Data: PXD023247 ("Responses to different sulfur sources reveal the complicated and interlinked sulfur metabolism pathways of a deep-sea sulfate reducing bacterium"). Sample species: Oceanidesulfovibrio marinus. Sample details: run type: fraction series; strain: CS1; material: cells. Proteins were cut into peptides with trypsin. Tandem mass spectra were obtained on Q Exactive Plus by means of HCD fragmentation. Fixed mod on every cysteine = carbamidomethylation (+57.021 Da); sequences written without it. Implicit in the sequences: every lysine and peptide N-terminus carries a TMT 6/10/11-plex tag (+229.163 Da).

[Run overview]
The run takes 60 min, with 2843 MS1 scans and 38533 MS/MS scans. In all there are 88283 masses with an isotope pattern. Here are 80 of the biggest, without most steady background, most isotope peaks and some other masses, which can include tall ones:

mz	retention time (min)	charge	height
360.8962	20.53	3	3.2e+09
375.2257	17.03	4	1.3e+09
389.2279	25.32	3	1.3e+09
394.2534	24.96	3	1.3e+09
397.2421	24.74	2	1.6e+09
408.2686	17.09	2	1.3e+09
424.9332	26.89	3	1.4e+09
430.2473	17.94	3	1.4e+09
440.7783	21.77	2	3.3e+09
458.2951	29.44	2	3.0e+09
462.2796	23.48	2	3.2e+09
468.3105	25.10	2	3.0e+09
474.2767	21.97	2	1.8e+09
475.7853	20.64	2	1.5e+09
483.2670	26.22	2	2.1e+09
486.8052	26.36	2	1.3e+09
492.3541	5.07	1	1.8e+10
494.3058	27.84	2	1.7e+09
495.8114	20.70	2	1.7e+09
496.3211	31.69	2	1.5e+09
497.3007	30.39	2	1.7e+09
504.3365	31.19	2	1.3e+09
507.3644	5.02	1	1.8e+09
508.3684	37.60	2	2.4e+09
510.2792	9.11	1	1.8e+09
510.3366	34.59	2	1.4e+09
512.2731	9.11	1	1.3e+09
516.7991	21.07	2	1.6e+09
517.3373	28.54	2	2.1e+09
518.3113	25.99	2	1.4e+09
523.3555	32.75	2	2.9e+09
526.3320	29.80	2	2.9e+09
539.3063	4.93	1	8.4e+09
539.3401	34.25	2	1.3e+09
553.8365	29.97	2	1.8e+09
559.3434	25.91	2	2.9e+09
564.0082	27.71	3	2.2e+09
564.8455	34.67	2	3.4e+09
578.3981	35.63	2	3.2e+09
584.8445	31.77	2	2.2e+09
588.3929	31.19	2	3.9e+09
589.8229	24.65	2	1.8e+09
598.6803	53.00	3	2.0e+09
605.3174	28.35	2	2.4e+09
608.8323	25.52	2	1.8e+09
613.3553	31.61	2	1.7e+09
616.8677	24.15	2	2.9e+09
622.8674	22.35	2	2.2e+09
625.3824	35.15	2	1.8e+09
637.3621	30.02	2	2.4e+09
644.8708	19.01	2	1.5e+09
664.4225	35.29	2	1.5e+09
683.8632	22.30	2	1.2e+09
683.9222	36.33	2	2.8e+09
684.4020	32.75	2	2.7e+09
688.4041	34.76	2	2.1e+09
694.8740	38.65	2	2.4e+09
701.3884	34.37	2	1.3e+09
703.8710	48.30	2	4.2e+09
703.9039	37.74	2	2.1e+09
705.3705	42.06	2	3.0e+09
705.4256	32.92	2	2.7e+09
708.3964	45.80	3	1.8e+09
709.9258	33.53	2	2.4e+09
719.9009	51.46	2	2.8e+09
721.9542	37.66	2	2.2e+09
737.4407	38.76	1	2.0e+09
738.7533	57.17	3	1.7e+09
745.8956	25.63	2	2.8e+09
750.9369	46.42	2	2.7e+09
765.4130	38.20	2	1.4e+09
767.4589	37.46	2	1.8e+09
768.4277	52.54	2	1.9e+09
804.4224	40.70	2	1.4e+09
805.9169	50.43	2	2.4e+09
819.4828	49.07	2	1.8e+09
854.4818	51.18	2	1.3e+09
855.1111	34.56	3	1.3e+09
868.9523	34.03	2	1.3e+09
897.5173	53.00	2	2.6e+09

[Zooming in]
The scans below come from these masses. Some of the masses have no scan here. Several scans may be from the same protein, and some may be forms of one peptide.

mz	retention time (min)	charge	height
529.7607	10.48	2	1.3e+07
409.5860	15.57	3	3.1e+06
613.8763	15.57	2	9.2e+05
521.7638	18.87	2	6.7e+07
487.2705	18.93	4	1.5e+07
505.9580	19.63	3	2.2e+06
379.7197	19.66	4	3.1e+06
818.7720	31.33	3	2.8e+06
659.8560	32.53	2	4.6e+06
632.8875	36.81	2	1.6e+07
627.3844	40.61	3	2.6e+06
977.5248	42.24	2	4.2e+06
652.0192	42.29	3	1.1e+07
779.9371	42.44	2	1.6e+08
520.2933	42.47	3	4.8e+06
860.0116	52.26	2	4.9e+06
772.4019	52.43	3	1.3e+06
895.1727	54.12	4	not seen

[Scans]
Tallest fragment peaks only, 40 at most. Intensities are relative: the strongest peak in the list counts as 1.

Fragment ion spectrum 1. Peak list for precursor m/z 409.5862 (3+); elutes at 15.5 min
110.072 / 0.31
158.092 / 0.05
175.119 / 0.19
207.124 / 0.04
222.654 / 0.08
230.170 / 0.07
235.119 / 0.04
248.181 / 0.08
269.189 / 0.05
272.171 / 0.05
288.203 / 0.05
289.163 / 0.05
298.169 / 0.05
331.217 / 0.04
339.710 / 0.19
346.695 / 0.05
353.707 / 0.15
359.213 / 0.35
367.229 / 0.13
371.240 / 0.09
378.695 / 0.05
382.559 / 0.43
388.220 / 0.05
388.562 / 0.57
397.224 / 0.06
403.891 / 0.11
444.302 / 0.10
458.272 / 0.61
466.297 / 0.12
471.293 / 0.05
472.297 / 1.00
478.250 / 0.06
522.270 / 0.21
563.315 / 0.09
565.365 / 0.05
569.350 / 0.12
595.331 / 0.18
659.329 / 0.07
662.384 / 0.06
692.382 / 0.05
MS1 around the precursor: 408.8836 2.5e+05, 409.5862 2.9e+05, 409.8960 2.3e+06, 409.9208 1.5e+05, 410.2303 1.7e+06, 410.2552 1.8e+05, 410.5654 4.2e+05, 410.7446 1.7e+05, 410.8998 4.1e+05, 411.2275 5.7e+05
Peak labels:
mz,ion
175.119,y1 +R
563.315,y5
662.384,y6 +V
367.229,b1 +H
466.297,b2 +V
565.365,b3 +V
158.092,y1-NH3
110.072,imm. H
230.170,whole tag
Peptide: HVVVTSVTR, 0.99
From: Lipoyl synthase (lipA, A0ABX6NMN0)

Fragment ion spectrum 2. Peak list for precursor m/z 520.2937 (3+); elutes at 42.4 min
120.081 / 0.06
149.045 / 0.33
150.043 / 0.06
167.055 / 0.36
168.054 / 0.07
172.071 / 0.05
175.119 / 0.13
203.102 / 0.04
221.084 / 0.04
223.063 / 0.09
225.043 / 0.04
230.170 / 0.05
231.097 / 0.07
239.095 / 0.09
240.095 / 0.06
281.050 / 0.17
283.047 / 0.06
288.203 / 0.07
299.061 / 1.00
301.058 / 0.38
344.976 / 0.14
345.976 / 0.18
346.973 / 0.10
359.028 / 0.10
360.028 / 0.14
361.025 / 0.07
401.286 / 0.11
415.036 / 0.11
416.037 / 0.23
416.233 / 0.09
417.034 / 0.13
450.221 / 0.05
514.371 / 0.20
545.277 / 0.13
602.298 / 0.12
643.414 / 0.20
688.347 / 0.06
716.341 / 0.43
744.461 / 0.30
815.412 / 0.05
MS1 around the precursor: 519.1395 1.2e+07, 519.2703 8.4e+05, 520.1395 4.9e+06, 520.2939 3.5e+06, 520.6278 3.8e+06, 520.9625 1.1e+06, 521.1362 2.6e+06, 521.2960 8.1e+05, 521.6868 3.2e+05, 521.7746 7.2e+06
Peak labels:
mz,ion
175.119,y1 +R
288.203,y2 +L
401.286,y3 +I
514.371,y4 +L
643.414,y5 +E
744.461,y6 +T
416.233,b2 +DA
545.277,b3 +E
602.298,b4 +G
716.341,b5 +N
815.412,b6 +V
688.347,a5
230.170,whole tag
Peptide: DAEGNVTELILR, 0.99
From: Glutamine--tRNA ligase (glnS, A0ABX6NML9)

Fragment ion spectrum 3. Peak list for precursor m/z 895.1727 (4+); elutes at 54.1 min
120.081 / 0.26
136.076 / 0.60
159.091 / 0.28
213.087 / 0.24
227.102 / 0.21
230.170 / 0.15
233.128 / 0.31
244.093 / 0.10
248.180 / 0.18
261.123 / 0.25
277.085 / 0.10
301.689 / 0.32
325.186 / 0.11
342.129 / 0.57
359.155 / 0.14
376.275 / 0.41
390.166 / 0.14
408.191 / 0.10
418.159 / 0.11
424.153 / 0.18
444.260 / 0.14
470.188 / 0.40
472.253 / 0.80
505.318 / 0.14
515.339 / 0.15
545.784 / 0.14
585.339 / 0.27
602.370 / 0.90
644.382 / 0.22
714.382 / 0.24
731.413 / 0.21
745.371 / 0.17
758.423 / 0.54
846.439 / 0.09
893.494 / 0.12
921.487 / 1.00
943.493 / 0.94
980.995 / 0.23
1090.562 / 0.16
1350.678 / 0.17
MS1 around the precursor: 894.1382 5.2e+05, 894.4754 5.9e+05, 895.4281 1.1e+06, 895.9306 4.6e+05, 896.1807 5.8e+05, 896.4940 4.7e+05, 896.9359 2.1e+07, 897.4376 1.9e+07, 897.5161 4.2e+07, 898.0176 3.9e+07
Peak labels:
mz,ion
376.275,y1 +K
505.318,y2 +E
602.370,y3 +P
301.689,y3^2
731.413,y4 +E
846.439,y5 +D
943.493,y6 +P
472.253,y6^2
1090.562,y7 +F
545.784,y7^2
1350.678,y9 +PY
515.339,b3 +ATI
644.382,b4 +E
758.423,b5 +N
921.487,b6 +Y
585.339,y3-NH3
714.382,y4-NH3
893.494,a6
213.087,internal PD
227.102,internal PE
233.128,internal YP-CO
244.093,internal EN
261.123,internal YP
277.085,internal EM(ox)
342.129,internal PED
390.166,internal YPE
408.191,internal PYF
424.153,internal FEM(ox)
470.188,internal PEDQ
120.081,imm. F
136.076,imm. Y
159.091,imm. W
230.170,whole tag
Peptide: ATIENYPEDQVEWFEM(ox)PYFPDEPEK, 0.99
From: Glutamine--tRNA ligase (glnS, A0ABX6NML9)

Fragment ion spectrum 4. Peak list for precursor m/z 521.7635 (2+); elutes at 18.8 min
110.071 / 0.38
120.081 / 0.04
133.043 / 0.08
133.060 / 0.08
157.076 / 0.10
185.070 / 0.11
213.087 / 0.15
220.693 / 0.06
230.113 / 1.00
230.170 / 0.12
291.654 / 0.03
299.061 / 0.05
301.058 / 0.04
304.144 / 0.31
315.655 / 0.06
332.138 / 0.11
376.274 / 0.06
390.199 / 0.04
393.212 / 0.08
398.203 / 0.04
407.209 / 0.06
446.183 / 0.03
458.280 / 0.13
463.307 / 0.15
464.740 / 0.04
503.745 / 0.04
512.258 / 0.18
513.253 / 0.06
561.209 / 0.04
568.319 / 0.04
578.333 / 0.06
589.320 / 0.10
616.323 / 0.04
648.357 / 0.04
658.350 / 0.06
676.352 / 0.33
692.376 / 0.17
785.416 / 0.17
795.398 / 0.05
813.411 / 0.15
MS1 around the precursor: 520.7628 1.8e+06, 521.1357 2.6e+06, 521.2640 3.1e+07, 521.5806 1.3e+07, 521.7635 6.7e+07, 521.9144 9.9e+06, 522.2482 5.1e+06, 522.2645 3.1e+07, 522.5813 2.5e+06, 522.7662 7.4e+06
Peak labels:
mz,ion
133.060,y1 +N
230.113,y2 +P
458.280,b2 +ID
589.320,b3 +M
676.352,b4 +S
813.411,b5 +H
407.209,b5^2
213.087,y2-NH3
795.398,b5-H2O
398.203,b5-H2O^2
648.357,a4
785.416,a5
513.253,precursor-NH3^2
110.071,imm. H
230.170,whole tag
Peptide: IDMSHPN, 0.95
From: Glutamine--tRNA ligase (glnS, A0ABX6NML9)

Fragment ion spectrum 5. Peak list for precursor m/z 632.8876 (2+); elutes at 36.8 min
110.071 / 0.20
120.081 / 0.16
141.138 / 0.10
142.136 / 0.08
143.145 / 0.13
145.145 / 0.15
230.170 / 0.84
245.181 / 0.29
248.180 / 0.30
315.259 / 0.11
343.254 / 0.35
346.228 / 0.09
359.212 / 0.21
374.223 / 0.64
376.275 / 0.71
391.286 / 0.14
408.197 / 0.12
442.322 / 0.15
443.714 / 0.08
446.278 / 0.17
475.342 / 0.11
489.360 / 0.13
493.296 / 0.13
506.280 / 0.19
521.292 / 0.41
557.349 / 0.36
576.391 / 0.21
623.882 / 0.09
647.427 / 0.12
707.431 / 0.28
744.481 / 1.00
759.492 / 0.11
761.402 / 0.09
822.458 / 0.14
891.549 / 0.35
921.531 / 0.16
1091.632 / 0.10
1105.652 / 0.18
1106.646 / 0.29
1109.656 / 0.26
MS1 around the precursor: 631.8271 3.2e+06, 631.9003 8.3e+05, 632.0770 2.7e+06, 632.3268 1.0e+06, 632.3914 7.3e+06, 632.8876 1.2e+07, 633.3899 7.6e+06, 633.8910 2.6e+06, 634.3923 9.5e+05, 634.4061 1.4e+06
Peak labels:
mz,ion
376.275,y1 +K
475.342,y2 +V
707.431,y4 +TM
822.458,y5 +D
921.531,y6 +V
343.254,b1 +L
442.322,b2 +V
557.349,b3 +D
315.259,a1
623.882,precursor-NH3^2
230.170,whole tag
Peptide: LVDTMVK via the M+1 peak, 0.90
From: Tetratricopeptide repeat protein (E8L03_17435, A0ABX6NIX5)

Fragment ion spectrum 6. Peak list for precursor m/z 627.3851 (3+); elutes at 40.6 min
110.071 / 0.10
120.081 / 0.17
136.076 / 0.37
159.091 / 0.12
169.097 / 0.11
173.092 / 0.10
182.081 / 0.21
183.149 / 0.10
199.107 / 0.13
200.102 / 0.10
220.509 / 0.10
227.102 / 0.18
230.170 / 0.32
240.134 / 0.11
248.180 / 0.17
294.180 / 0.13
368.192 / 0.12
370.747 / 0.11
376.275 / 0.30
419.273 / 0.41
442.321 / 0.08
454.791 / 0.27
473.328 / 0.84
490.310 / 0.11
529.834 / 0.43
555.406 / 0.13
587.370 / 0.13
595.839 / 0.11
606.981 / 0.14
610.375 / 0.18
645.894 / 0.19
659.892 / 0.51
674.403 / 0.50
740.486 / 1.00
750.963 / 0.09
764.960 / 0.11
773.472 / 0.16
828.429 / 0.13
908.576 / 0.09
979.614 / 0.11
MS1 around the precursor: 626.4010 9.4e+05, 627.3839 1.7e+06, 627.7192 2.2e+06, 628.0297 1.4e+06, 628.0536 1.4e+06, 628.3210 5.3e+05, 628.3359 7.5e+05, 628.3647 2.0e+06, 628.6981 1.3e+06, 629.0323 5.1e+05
Peak labels:
mz,ion
376.275,y1 +K
473.328,y2 +P
587.370,y3 +N
674.403,y4 +S
773.472,y5 +V
442.321,b2 +IV
555.406,b3 +L
740.486,b5 +AN
908.576,b7 +PA
979.614,b8 +A
240.134,internal PAA
368.192,internal PAAQ
230.170,whole tag
Peptide: IVLANPAAQVSNPK, 0.99
From: Tyrosine recombinase XerC (xerC, A0ABX6NFB1)

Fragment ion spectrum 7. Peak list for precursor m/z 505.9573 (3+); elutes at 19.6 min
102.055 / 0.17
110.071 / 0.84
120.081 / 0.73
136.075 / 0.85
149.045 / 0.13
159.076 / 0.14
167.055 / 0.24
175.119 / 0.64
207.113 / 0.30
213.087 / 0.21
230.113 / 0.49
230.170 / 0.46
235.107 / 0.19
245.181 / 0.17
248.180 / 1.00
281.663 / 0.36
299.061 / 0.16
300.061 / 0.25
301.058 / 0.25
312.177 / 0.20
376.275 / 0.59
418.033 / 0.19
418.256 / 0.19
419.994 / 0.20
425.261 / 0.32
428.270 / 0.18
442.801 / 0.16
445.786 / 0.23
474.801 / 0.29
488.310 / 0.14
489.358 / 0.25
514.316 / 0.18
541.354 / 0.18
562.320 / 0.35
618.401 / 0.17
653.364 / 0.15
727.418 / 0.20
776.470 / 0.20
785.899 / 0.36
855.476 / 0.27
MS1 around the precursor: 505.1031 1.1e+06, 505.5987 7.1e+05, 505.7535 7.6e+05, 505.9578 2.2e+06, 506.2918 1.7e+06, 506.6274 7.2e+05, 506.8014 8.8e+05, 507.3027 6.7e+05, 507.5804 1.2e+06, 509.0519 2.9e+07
Peak labels:
mz,ion
175.119,y1 +R
312.177,y2 +H
425.261,y3 +L
562.320,y4 +H
281.663,y4^2
428.270,b2 +PT
541.354,b3 +I
727.418,b5 +EG
855.476,b7 +AG
102.055,imm. E
110.071,imm. H
230.170,whole tag
Peptide: PTIEGAGVHLHR, 0.90
From: Pirin family protein (E8L03_03570, A0ABX6NBT6)

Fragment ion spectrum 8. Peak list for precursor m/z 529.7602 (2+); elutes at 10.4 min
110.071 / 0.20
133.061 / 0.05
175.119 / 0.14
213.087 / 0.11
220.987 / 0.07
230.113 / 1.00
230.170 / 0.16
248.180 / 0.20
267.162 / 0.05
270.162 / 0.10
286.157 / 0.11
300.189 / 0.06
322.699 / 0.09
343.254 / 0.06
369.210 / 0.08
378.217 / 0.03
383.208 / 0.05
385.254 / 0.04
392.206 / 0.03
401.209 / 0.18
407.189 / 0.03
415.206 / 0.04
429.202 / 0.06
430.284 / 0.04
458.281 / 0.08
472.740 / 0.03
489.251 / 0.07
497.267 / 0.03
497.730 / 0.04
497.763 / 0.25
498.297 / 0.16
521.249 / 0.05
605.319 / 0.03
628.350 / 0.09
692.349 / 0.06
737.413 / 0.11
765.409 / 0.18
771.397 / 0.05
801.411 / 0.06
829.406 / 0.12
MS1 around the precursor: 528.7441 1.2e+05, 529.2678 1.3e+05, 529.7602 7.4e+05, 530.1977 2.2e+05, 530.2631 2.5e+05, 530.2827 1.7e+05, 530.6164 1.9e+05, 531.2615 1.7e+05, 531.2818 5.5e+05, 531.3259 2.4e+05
Relative to scan 4, this peptide measures about 15.99 Da heavier. Shared peaks include scan 4's b2, y1 and y2. Moved by the same mass, divided by the ion's charge: that scan's b3 to 605.319, b4 to 692.349, b5 to 829.406, b5^2 to 415.206.
Peak labels:
mz,ion
133.061,y1 +N
230.113,y2 +P
343.254,b1 +I
458.281,b2 +D
605.319,b3 +M(ox)
692.349,b4 +S
829.406,b5 +H
415.206,b5^2
213.087,y2-NH3
628.350,b4-CH4SO
765.409,b5-CH4SO
430.284,a2
801.411,a5
497.763,precursor-CH4SO^2
521.249,precursor-NH3^2
110.071,imm. H
230.170,whole tag
Peptide: IDM(ox)SHPN, 0.99
From: Glutamine--tRNA ligase (glnS, A0ABX6NML9)

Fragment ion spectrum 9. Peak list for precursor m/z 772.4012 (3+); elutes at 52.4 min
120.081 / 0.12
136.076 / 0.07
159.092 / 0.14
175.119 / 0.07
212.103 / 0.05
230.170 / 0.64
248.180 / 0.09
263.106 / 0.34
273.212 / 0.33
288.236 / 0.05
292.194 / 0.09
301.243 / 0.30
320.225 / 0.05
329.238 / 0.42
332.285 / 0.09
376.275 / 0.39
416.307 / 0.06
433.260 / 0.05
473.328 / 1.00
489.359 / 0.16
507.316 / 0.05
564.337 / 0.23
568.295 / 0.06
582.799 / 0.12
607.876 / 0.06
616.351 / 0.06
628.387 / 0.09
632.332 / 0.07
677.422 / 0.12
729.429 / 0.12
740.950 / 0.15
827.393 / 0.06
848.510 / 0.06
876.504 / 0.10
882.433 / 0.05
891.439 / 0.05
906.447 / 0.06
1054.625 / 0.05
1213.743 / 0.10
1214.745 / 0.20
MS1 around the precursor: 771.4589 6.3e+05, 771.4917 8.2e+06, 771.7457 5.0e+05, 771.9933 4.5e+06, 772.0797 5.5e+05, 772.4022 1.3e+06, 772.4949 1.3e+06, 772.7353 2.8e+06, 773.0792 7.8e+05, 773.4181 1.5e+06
Peak labels: none
Peptide: not identified

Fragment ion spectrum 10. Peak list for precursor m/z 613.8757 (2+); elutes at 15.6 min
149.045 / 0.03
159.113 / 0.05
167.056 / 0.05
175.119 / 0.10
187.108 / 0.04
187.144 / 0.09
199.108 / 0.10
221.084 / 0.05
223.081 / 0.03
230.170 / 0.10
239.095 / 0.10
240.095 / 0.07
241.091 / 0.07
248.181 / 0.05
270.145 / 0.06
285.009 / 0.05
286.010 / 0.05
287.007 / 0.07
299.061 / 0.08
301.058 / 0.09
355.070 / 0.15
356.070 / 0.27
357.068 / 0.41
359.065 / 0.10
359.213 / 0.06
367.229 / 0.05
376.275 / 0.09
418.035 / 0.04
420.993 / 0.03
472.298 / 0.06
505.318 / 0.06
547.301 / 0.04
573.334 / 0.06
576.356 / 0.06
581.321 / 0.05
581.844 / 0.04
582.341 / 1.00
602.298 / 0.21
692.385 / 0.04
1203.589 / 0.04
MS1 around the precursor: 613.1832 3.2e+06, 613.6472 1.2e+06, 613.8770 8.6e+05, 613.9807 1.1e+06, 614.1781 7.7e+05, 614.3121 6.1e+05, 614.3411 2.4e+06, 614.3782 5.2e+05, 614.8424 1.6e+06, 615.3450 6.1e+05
Peak labels:
mz,ion
175.119,y1 +R
367.229,b1 +H
230.170,whole tag
Peptide: HVVVTSVTR, 0.90
From: Lipoyl synthase (lipA, A0ABX6NMN0)

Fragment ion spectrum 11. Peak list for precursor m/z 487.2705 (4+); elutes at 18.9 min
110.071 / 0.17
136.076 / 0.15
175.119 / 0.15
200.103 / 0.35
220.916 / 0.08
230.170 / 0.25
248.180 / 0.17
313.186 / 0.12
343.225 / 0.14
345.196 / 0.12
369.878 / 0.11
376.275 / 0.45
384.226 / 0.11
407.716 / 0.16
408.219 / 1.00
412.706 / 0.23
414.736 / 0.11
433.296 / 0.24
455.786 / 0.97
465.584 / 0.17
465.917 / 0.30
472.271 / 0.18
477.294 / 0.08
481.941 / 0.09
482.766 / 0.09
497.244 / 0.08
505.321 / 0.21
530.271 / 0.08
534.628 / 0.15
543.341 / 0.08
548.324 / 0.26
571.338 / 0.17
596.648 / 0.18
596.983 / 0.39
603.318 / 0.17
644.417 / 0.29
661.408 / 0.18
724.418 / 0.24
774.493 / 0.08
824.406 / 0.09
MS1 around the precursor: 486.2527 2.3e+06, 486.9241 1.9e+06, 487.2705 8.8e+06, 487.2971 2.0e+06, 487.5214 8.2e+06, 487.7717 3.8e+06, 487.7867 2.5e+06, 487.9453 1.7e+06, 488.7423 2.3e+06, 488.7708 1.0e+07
Peak labels: none
Peptide: not identified

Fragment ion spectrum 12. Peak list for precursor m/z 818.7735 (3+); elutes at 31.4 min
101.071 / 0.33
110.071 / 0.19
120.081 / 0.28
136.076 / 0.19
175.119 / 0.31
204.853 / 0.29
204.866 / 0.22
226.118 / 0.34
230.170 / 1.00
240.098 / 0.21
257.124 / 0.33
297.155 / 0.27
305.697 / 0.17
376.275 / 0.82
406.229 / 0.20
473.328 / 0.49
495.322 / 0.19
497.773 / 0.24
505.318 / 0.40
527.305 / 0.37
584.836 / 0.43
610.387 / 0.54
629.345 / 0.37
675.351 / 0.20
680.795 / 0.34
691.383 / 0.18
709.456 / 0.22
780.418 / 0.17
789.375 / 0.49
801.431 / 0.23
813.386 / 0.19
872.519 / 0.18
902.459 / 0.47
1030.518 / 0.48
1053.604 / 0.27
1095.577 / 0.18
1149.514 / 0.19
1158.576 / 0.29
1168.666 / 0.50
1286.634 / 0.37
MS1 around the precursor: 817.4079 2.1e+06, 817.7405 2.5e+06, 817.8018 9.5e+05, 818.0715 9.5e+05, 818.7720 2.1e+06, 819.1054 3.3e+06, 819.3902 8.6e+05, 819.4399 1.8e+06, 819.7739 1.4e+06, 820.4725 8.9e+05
Peak labels:
mz,ion
473.328,y2 +KP
610.387,y3 +H
305.697,y3^2
709.456,y4 +V
872.519,y5 +Y
1168.666,y8 +PQA
584.836,y8^2
629.345,b4
789.375,b5 +C
902.459,b6 +L
1030.518,b7 +Q
1158.576,b8 +Q
1286.634,b9 +Q
226.118,internal QP
257.124,internal QQ
297.155,internal PQA
495.322,internal HK
101.071,imm. Q
110.071,imm. H
136.076,imm. Y
230.170,whole tag
Peptide: GNLDCLQQQPQAYVHKP, 0.99
From: NAD-dependent epimerase/dehydratase family protein (E8L03_01280, A0ABX6NAM5)

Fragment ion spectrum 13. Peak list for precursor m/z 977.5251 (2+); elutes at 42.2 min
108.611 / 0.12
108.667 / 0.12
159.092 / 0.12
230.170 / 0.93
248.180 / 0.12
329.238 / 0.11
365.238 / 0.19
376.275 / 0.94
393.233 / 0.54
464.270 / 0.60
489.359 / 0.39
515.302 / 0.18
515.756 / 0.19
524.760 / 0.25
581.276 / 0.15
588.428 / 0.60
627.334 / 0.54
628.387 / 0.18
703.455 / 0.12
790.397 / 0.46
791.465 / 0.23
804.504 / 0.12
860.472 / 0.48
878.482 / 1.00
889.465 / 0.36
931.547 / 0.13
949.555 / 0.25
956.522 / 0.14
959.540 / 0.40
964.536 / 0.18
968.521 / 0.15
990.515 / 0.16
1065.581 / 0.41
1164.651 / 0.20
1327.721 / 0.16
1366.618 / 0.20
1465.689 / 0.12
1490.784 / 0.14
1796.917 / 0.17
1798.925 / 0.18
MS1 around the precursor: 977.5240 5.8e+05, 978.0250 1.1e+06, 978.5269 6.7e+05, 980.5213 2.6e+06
Peak labels:
mz,ion
376.275,y1 +K
489.359,y2 +I
588.428,y3 +V
703.455,y4 +D
804.504,y5 +T
964.536,y6 +C
1065.581,y7 +T
1164.651,y8 +V
1327.721,y9 +Y
1490.784,y10 +Y
393.233,b1 +Y
464.270,b2 +A
627.334,b3 +Y
790.397,b4 +Y
889.465,b5 +V
990.515,b6 +T
1366.618,b9 +CTD
1465.689,b10 +V
365.238,a1
968.521,precursor-H2O^2
230.170,whole tag
Peptide: YAYYVTCTDVIK, 0.99
From: Glutamine--tRNA ligase (glnS, A0ABX6NML9)

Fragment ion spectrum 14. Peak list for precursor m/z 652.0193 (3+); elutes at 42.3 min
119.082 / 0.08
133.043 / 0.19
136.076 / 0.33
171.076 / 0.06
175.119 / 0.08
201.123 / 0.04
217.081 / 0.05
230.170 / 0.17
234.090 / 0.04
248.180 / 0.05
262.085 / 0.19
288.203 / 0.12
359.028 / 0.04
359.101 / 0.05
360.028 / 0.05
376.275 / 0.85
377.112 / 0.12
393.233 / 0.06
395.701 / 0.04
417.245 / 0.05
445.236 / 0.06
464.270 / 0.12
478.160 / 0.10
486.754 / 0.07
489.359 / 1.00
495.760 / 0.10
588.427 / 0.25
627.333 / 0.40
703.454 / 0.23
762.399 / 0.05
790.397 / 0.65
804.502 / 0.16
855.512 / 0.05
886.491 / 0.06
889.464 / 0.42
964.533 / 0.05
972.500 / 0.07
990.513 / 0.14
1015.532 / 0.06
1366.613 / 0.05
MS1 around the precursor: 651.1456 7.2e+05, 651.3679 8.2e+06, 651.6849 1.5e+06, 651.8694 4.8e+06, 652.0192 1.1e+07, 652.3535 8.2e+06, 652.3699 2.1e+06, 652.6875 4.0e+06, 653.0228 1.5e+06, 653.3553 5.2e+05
The same neutral mass as scan 13, in a different charge state and at about the same time. Shared peaks include scan 13's b6, b9, y1, y2, y3, y4, y5 and y6.
Peak labels:
mz,ion
376.275,y1 +K
489.359,y2 +I
588.427,y3 +V
703.454,y4 +D
804.502,y5 +T
964.533,y6 +C
393.233,b1 +Y
464.270,b2 +A
627.333,b3 +Y
790.397,b4 +Y
889.464,b5 +V
990.513,b6 +T
1366.613,b9 +CTD
972.500,b6-H2O
762.399,a4
201.123,internal VT
217.081,internal TD
234.090,internal TC-CO
262.085,internal TC
359.101,internal CTD-H2O
377.112,internal CTD
478.160,internal TCTD
133.043,imm. C(cam)
136.076,imm. Y
230.170,whole tag
Peptide: YAYYVTCTDVIK, 0.99
From: Glutamine--tRNA ligase (glnS, A0ABX6NML9)

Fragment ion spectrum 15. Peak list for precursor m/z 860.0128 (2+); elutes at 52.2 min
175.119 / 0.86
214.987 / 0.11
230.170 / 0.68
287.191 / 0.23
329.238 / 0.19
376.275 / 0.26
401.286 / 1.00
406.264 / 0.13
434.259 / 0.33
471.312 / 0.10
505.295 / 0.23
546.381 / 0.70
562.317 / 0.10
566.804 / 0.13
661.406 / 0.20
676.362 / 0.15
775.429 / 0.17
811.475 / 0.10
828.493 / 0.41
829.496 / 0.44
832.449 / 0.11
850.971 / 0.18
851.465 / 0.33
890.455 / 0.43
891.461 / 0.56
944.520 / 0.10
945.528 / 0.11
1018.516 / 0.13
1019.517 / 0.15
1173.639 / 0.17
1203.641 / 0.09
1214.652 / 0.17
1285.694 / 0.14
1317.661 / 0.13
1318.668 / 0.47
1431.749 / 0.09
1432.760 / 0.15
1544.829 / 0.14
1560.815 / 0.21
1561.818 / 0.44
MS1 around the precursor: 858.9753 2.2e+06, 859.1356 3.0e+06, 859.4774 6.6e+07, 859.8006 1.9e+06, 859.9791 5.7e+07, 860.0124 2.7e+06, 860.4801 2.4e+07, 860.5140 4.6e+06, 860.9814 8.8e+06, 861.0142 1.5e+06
Peak labels:
mz,ion
376.275,y1 +K
546.381,y3 +GI
661.406,y4 +N(deam)
329.238,b1 +V
471.312,b3 +AA
832.449,b6 +MTE
945.528,b7 +I
1173.639,b9 +LN(deam)
230.170,whole tag
Peptide: VAAMTEILN(deam)GIK, 0.99
From: Arginine--tRNA ligase (argS, A0ABX6NAA8)

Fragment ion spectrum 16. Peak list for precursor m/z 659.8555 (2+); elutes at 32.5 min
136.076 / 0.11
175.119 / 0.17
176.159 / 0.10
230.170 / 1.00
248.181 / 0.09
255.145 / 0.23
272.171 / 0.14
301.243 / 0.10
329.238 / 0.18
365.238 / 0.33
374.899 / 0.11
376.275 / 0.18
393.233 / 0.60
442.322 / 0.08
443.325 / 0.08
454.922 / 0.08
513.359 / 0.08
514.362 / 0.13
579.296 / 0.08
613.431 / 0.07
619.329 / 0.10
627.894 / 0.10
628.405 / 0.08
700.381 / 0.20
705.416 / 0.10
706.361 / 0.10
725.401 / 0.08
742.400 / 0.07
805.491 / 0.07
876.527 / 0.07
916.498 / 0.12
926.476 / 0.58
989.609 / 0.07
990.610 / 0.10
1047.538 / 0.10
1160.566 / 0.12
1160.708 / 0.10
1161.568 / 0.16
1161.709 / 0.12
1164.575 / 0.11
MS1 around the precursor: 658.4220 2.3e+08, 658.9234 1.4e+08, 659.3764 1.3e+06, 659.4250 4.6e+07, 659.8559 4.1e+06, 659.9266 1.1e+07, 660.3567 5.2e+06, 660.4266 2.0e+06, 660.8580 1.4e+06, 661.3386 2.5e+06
Peak labels:
mz,ion
175.119,y1 +R
272.171,y2 +P
700.381,y6
926.476,y8 +PE
393.233,b1 +Y
619.329,b3 +PE
706.361,b4 +S
916.498,b6 +PL
1047.538,b7 +M
255.145,y2-NH3
365.238,a1
136.076,imm. Y
230.170,whole tag
Peptide: YPESPLMPR, 0.99
From: Tetratricopeptide repeat protein (E8L03_17435, A0ABX6NIX5)

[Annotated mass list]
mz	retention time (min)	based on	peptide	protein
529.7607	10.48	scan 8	IDM(ox)SHPN	glnS
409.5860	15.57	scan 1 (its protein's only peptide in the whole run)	HVVVTSVTR	lipA (rests on one peptide)
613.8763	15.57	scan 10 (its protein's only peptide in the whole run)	HVVVTSVTR	lipA (rests on one peptide)
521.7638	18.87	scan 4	IDMSHPN	glnS
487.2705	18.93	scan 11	unknown	-
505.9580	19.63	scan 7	PTIEGAGVHLHR	Pirin family protein (A0ABX6NBT6)
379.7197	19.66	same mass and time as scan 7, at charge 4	PTIEGAGVHLHR	Pirin family protein (A0ABX6NBT6)
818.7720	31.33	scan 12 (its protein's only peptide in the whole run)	GNLDCLQQQPQAYVHKP	NAD-dependent epimerase/dehydratase family protein (A0ABX6NAM5) (rests on one peptide)
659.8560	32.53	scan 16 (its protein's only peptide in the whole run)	YPESPLMPR	Tetratricopeptide repeat protein (A0ABX6NIX5) (rests on one peptide)
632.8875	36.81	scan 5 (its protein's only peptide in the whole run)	LVDTMVK via the M+1 peak	Tetratricopeptide repeat protein (A0ABX6NIX5) (rests on one peptide)
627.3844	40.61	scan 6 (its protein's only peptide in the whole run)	IVLANPAAQVSNPK	xerC (rests on one peptide)
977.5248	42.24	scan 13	YAYYVTCTDVIK	glnS
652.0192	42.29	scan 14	YAYYVTCTDVIK	glnS
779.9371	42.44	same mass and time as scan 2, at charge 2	DAEGNVTELILR	glnS
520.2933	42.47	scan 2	DAEGNVTELILR	glnS
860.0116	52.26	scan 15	VAAMTEILN(deam)GIK	argS
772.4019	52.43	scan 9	unknown	-
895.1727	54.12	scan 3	ATIENYPEDQVEWFEM(ox)PYFPDEPEK	glnS

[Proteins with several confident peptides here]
- Scans 2, 3, 4, 8, 13 and 14: 4 peptides of Glutamine--tRNA ligase (glnS, A0ABX6NML9). These scans cover residues 181-187, 355-379 and 418-441 of its 564 residues.
- Scans 5 and 16: 2 peptides of Tetratricopeptide repeat protein (E8L03_17435, A0ABX6NIX5). These scans cover residues 795-803 and 815-821 of its 1097 residues.